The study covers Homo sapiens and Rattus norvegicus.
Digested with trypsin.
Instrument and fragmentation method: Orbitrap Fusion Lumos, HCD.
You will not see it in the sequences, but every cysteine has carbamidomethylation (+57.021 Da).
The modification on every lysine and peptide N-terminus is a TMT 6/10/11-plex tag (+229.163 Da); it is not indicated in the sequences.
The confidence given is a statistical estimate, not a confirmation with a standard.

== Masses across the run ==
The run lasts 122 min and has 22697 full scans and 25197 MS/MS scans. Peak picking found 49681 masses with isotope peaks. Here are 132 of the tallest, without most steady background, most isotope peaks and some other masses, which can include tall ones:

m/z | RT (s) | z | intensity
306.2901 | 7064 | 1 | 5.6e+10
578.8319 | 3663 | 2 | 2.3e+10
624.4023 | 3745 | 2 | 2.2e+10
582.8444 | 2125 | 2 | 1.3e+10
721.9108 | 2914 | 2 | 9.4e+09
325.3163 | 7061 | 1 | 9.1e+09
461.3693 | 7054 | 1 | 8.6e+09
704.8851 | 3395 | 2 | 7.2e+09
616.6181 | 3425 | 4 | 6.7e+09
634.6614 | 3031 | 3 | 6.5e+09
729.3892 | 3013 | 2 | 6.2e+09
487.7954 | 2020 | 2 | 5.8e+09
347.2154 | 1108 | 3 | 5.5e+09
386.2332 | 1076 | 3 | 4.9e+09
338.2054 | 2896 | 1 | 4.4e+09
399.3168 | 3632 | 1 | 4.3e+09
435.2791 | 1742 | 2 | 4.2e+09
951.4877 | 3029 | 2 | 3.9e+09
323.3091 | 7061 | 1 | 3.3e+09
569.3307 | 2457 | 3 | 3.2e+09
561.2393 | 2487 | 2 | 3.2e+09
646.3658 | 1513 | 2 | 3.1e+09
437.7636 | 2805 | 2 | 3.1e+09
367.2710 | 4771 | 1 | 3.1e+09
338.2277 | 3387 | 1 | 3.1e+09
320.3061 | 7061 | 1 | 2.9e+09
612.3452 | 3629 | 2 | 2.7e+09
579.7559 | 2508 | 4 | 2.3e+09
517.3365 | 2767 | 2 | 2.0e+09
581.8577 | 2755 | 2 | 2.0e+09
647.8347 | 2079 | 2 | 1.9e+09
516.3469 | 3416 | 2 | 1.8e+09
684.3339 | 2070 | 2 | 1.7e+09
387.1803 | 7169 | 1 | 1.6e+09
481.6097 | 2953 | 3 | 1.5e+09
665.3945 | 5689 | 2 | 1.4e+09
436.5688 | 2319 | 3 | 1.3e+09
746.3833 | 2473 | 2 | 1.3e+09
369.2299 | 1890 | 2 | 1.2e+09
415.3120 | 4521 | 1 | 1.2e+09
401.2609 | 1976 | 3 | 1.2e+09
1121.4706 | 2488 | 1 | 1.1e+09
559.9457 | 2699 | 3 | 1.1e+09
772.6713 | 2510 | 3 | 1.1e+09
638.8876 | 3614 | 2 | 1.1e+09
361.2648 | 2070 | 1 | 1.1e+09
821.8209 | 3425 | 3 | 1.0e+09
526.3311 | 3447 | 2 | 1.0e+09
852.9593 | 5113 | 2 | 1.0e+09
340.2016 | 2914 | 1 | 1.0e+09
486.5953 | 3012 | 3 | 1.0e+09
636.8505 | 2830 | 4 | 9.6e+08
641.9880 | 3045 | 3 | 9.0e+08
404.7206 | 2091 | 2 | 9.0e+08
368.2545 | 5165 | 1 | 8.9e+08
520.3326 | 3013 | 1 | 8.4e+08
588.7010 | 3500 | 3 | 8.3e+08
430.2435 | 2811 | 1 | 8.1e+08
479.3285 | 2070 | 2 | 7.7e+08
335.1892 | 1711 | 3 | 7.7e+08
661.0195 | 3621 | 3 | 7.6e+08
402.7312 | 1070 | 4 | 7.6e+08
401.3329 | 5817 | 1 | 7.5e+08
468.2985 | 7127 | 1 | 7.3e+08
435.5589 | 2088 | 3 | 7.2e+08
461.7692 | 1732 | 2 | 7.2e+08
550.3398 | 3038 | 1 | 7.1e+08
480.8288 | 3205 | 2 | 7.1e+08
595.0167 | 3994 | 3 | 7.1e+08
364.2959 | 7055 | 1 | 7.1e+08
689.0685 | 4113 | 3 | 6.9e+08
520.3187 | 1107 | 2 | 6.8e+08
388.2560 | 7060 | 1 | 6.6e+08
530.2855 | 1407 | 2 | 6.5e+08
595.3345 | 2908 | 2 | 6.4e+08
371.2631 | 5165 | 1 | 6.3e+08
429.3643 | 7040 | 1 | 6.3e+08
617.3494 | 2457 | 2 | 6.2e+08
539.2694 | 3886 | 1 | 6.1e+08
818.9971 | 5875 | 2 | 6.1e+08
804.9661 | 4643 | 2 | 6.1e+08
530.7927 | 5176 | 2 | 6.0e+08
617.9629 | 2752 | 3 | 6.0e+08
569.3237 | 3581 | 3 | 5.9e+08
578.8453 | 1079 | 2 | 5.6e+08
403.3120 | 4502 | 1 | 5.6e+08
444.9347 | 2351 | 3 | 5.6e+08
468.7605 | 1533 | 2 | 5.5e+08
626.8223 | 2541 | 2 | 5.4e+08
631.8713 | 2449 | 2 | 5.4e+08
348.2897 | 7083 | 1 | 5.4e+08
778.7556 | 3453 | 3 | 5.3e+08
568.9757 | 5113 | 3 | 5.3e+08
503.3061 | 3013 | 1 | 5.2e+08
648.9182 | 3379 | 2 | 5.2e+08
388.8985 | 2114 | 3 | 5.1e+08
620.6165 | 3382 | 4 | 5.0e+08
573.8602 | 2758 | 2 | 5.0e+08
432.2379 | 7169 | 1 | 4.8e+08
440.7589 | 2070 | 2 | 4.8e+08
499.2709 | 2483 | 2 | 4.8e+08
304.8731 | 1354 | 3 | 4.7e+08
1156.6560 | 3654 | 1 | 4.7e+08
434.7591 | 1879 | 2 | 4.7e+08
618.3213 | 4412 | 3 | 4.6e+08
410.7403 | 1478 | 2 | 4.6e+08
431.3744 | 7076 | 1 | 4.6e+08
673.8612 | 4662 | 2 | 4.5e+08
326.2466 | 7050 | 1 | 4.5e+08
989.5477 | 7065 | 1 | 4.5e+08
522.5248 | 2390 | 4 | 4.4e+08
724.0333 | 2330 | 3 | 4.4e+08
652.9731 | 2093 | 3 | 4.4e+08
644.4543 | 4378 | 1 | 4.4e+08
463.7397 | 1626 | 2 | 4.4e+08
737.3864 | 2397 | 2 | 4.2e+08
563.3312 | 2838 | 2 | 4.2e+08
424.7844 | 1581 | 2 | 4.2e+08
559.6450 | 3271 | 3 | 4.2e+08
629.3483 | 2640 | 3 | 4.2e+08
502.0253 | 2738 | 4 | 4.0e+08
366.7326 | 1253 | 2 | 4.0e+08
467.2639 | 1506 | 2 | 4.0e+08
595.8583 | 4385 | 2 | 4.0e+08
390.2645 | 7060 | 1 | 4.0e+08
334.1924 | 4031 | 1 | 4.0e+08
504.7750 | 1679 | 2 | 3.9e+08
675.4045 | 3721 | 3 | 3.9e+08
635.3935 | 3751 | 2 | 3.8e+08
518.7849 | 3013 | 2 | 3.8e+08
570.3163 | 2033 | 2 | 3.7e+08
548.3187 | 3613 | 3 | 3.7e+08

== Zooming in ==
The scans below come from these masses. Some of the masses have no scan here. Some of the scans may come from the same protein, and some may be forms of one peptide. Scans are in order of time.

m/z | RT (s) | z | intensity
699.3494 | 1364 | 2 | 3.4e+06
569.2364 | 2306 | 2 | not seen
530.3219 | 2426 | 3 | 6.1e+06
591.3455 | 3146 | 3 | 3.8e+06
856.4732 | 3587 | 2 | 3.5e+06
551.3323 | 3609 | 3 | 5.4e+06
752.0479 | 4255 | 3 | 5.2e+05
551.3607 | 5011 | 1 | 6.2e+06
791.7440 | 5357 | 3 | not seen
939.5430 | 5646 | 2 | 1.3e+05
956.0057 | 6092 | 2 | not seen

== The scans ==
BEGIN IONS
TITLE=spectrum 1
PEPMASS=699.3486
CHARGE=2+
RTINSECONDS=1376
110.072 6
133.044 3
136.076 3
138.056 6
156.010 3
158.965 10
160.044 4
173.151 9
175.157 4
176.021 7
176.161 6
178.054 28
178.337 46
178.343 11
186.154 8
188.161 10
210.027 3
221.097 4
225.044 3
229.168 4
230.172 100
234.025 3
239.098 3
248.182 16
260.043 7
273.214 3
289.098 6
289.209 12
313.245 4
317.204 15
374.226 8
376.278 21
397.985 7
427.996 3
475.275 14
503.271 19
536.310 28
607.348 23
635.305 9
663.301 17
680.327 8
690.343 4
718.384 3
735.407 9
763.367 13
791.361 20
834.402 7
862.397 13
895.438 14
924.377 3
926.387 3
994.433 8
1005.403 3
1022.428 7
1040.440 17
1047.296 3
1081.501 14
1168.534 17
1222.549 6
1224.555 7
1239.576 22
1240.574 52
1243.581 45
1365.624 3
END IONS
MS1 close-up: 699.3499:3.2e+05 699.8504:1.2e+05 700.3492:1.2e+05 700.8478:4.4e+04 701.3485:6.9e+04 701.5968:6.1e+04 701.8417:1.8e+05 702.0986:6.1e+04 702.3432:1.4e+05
Likeliest peptide: SGECQACK (firm, 99%)
Interpreted peaks: 376.278 -> y1 | 536.310 -> y2 | 607.348 -> y3 | 735.407 -> y4 | 895.438 -> y5 | 1081.501 -> y7 | 317.204 -> b1 | 374.226 -> b2 | 503.271 -> b3 | 663.301 -> b4 | 791.361 -> b5 | 862.397 -> b6 | 1022.428 -> b7 | 718.384 -> y4-NH3 | 1005.403 -> b7-NH3 | 289.209 -> a1 | 475.275 -> a3 | 635.305 -> a4 | 763.367 -> a5 | 834.402 -> a6 | 994.433 -> a7 | 690.343 -> precursor-H2O++ | 133.044 -> immonium C(cam) | 230.172 -> whole tag

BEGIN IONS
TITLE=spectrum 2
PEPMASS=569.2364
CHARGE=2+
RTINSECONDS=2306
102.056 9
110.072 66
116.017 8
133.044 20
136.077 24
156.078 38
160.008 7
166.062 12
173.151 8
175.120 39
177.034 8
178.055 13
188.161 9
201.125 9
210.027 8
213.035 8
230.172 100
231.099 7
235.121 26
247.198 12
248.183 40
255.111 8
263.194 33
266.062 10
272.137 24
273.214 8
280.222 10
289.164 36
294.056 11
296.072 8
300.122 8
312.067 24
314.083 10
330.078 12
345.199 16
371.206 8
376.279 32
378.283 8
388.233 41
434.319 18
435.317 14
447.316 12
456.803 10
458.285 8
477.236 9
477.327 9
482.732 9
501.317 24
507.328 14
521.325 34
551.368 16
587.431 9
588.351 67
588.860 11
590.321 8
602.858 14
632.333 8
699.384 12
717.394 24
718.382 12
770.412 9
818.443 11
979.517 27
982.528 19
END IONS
Likeliest peptide: not identified

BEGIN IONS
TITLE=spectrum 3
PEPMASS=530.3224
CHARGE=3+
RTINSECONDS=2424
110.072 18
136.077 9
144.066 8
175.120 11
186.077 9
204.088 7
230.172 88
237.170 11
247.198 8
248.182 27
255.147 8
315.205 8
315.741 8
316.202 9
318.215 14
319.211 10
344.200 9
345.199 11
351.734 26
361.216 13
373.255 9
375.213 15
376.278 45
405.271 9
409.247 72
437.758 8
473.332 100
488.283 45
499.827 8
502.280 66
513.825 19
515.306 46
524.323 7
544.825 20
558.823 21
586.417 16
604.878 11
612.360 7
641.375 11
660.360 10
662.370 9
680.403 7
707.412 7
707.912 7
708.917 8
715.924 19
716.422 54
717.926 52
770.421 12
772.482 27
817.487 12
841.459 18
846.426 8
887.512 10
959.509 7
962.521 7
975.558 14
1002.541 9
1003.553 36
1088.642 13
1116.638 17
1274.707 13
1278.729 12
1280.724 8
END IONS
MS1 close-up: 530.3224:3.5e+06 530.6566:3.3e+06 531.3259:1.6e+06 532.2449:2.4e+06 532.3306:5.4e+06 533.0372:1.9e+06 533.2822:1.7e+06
Likeliest peptide: KDDGELPK (firm, 99%)
Interpreted peaks: 376.278 -> y1 | 473.332 -> y2 | 237.170 -> y2++ | 586.417 -> y3 | 772.482 -> y5 | 887.512 -> y6 | 1002.541 -> y7 | 351.734 -> b2++ | 817.487 -> b3 | 409.247 -> b3++ | 437.758 -> b4++ | 1003.553 -> b5 | 502.280 -> b5++ | 1116.638 -> b6 | 558.823 -> b6++ | 975.558 -> a5 | 1088.642 -> a6 | 524.323 -> precursor-H2O+++ | 230.172 -> whole tag

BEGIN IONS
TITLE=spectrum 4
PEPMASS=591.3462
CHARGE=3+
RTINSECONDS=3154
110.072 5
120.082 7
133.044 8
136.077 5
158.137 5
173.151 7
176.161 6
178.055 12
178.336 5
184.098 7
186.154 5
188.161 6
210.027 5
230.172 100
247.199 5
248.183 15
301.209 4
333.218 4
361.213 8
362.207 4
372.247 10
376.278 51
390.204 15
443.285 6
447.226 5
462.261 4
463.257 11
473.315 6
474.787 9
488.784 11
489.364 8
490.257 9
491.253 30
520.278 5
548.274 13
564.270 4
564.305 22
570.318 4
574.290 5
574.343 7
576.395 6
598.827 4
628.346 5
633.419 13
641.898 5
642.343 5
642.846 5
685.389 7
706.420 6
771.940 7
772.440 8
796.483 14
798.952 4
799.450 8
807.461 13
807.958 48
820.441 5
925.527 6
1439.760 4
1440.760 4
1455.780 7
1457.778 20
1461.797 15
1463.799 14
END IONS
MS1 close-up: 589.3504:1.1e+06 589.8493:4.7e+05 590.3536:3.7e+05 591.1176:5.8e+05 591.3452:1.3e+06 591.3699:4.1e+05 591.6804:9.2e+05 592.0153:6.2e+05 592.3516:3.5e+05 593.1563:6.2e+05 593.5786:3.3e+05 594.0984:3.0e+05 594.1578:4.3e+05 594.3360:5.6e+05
Likeliest peptide: MEKEYGSLK (firm, 99%)
Interpreted peaks: 376.278 -> y1 | 489.364 -> y2 | 576.395 -> y3 | 633.419 -> y4 | 796.483 -> y5 | 925.527 -> y6 | 641.898 -> y7++ | 706.420 -> y8++ | 361.213 -> b1 | 490.257 -> b2 | 488.784 -> b4++ | 570.318 -> b5++ | 598.827 -> b6++ | 642.343 -> b7++ | 333.218 -> a1 | 462.261 -> a2 | 136.077 -> immonium Y | 230.172 -> whole tag | 642.846 -> b7++ isotope

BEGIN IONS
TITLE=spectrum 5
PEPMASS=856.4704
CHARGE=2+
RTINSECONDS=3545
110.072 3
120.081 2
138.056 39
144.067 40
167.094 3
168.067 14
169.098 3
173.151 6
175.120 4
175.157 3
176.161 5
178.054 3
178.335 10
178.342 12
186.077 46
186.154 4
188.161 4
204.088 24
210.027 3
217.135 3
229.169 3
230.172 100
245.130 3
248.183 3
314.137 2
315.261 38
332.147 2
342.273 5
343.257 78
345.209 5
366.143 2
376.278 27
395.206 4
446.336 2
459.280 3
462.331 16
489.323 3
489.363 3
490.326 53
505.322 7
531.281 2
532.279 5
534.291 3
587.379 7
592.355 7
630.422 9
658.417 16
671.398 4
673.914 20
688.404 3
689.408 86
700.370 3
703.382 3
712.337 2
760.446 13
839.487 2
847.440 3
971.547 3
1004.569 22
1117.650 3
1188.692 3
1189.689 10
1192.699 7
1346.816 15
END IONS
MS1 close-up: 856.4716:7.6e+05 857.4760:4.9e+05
Likeliest peptide: LFPAPS(+365.13)EK (good, 90%)
Interpreted peaks: 376.278 -> y1 | 505.322 -> y2 | 592.355 -> y3 | 689.408 -> y4 | 345.209 -> y4++ | 760.446 -> y5 | 1004.569 -> y7 | 343.257 -> b1 | 490.326 -> b2 | 587.379 -> b3 | 658.417 -> b4 | 971.547 -> b7 | 671.398 -> y4-H2O | 839.487 -> y6-H2O | 315.261 -> a1 | 462.331 -> a2 | 630.422 -> a4 | 138.056 -> oxonium HexNAc fragment | 144.067 -> oxonium HexNAc fragment | 168.067 -> oxonium HexNAc-2H2O | 186.077 -> oxonium HexNAc-H2O | 204.088 -> oxonium HexNAc | 366.143 -> oxonium HexHexNAc | 673.914 -> Y0++ | 1346.816 -> Y0 | 169.098 -> internal PA | 217.135 -> internal FP-CO | 245.130 -> internal FP | 314.137 -> internal PSE | 120.081 -> immonium F | 230.172 -> whole tag

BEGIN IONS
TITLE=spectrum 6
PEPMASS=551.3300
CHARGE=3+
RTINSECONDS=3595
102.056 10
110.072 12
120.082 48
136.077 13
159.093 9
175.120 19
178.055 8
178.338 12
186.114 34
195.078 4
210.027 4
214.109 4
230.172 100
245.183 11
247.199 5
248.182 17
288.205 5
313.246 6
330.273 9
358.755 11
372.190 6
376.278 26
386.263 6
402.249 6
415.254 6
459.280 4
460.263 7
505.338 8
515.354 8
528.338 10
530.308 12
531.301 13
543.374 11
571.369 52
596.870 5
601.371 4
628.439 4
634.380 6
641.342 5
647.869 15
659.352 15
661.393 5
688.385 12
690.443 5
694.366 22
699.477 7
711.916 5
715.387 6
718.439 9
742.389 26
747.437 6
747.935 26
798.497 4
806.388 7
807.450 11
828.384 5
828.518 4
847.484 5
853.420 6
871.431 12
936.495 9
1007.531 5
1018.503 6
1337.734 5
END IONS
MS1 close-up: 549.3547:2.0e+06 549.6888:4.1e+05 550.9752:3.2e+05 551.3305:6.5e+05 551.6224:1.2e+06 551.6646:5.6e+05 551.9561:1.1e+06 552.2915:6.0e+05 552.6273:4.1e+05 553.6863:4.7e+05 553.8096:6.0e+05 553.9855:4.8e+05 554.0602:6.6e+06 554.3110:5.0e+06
Likeliest peptide: TEAYLEAIRK (firm, 99%)
Interpreted peaks: 376.278 -> y1 | 358.755 -> y4++ | 596.870 -> y8++ | 661.393 -> y9++ | 460.263 -> b2 | 531.301 -> b3 | 694.366 -> b4 | 807.450 -> b5 | 936.495 -> b6 | 1007.531 -> b7 | 515.354 -> y2-NH3 | 628.439 -> y3-NH3 | 699.477 -> y4-NH3 | 828.518 -> y5-NH3 | 102.056 -> immonium E | 136.077 -> immonium Y | 230.172 -> whole tag

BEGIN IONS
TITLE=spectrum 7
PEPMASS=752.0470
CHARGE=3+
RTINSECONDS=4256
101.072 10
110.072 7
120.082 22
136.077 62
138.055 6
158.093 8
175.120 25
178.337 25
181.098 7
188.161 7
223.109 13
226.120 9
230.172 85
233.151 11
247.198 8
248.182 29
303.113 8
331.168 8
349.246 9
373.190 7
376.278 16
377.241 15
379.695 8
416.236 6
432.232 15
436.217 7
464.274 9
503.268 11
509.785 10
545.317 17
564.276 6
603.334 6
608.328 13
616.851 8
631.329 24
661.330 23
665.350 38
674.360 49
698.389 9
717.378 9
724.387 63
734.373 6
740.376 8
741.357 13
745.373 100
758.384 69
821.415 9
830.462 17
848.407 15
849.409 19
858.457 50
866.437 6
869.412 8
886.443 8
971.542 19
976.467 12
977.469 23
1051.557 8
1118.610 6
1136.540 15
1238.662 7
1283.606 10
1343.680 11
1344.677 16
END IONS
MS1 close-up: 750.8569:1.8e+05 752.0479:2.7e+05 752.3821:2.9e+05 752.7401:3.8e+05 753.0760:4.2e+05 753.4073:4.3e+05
Likeliest peptide: EGSQNLLFSYQPPQSSSR (firm, 99%)
Interpreted peaks: 175.120 -> y1 | 436.217 -> y4 | 564.276 -> y5 | 661.330 -> y6 | 331.168 -> y6++ | 758.384 -> y7 | 379.695 -> y7++ | 886.443 -> y8 | 1136.540 -> y10 | 1283.606 -> y11 | 416.236 -> b2 | 503.268 -> b3 | 631.329 -> b4 | 745.373 -> b5 | 858.457 -> b6 | 971.542 -> b7 | 1118.610 -> b8 | 158.093 -> y1-NH3 | 740.376 -> y7-H2O | 741.357 -> y7-NH3 | 869.412 -> y8-NH3 | 603.334 -> a4 | 717.378 -> a5 | 830.462 -> a6 | 226.120 -> internal QP | 101.072 -> immonium Q | 120.082 -> immonium F | 136.077 -> immonium Y | 230.172 -> whole tag

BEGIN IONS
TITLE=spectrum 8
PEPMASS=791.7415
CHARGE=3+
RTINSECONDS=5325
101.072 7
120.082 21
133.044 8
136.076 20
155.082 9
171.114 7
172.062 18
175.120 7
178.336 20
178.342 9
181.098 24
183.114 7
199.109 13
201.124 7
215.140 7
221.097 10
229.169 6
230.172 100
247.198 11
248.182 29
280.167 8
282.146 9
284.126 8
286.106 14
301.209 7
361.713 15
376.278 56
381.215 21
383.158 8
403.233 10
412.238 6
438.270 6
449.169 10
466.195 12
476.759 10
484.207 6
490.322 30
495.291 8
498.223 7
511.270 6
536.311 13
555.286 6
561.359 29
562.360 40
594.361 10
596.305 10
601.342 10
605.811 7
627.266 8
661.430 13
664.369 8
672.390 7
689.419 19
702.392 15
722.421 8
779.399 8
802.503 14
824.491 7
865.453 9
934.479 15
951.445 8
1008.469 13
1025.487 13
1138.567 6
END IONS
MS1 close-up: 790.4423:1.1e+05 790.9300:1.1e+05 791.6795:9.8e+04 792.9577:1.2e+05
Likeliest peptide: EIETYCLLIGGDDGACK isolated at M+1 (good, 90%)
Interpreted peaks: 376.278 -> y1 | 536.311 -> y2 | 664.369 -> y4 | 779.399 -> y5 | 951.445 -> y7 | 1008.469 -> y8 | 601.342 -> b3 | 702.392 -> b4 | 865.453 -> b5 | 1025.487 -> b6 | 1138.567 -> b7 | 133.044 -> immonium C(cam) | 136.076 -> immonium Y | 230.172 -> whole tag

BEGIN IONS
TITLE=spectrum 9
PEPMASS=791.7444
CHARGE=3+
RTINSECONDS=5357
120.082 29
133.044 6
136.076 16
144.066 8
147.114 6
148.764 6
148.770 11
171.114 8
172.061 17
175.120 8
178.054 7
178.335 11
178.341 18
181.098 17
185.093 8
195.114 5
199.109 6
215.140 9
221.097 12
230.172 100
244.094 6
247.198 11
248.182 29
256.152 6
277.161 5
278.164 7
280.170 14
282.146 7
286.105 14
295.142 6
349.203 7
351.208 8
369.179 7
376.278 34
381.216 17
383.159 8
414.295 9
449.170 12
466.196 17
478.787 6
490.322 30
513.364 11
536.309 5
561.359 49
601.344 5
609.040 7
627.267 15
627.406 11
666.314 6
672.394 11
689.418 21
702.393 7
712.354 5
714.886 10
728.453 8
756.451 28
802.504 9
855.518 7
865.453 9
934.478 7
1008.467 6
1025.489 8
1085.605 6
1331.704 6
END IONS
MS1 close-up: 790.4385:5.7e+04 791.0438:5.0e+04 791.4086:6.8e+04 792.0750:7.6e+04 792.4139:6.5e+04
Likeliest peptide: EIETYCLLIGGDDGACK isolated at M+1 (fair, 70%) / none of these (speculative, 30%)
Interpreted peaks: 376.278 -> y1 | 536.309 -> y2 | 1008.467 -> y8 | 601.344 -> b3 | 702.393 -> b4 | 865.453 -> b5 | 1025.489 -> b6 | 133.044 -> immonium C(cam) | 136.076 -> immonium Y | 230.172 -> whole tag

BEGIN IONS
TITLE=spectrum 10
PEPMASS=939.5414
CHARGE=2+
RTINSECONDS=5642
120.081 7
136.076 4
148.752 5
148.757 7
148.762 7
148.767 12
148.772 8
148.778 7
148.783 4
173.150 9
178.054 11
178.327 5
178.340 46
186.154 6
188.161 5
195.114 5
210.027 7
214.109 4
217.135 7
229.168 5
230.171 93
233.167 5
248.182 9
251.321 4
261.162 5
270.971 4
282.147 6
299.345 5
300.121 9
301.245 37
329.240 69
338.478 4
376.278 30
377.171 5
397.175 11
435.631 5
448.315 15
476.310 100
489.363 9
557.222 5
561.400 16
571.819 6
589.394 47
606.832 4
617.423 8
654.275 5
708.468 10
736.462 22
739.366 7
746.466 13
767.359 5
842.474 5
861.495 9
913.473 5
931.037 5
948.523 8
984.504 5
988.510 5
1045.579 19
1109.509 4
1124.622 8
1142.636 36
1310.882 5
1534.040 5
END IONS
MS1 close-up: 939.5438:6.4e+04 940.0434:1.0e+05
Likeliest peptide: VKEDSDEQIK (good, 95%)
Interpreted peaks: 376.278 -> y1 | 489.363 -> y2 | 617.423 -> y3 | 746.466 -> y4 | 861.495 -> y5 | 948.523 -> y6 | 329.240 -> b1 | 301.245 -> a1 | 931.037 -> precursor-NH3++ | 230.171 -> whole tag

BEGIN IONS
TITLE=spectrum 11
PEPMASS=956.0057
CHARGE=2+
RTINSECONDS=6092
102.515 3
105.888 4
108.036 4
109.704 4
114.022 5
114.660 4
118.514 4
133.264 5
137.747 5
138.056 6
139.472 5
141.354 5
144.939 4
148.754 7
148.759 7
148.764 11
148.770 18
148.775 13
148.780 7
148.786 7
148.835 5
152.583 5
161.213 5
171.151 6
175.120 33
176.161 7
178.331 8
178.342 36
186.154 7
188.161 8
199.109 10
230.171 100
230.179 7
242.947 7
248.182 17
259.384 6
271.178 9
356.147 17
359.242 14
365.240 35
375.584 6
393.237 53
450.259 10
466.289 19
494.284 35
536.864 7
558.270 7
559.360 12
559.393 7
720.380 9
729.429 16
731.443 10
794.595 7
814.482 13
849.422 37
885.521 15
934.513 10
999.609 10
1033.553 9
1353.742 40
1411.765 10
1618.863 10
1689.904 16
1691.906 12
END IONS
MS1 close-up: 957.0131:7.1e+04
Likeliest peptide: YTPEEIAM(+15.99)ATVTALR (firm, 99%)
Interpreted peaks: 175.120 -> y1 | 359.242 -> y3 | 559.360 -> y5 | 731.443 -> y7 | 393.237 -> b1 | 494.284 -> b2 | 720.380 -> b4 | 849.422 -> b5 | 1033.553 -> b7 | 271.178 -> y2-NH3 | 814.482 -> y8-CH4SO | 885.521 -> y9-CH4SO | 1353.742 -> y13-CH4SO | 365.240 -> a1 | 466.289 -> a2 | 356.147 -> internal PEE | 230.171 -> whole tag

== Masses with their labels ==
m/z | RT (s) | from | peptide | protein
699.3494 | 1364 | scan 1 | SGECQACK | EPHA4
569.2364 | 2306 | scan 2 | unassigned | -
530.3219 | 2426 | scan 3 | KDDGELPK | ROBO1
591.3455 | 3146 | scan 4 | MEKEYGSLK | SCG3
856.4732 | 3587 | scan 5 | LFPAPS(+365.13)EK | SCG3
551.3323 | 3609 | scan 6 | TEAYLEAIRK | SCG3
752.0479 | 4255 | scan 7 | EGSQNLLFSYQPPQSSSR | ROBO1
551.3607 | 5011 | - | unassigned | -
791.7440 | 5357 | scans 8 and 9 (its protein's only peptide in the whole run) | EIETYCLLIGGDDGACK isolated at M+1 | KRT25 (or a close relative) (rests on one peptide)
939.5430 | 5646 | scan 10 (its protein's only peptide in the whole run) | VKEDSDEQIK | UACA (rests on one peptide)
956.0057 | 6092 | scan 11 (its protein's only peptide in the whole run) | YTPEEIAM(+15.99)ATVTALR | ALDOC (rests on one peptide)

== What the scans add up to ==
- Scans 3 and 7: 2 peptides of Roundabout homolog 1 (ROBO1, Q9Y6N7, Homo sapiens). These scans cover residues 297-304 and 387-404 of its 1651 residues.
- Scans 4, 5 and 6: 3 peptides of Secretogranin-3 (SCG3, Q8WXD2, Homo sapiens). These scans cover residues 354-361, 376-384 and 405-414 of its 468 residues.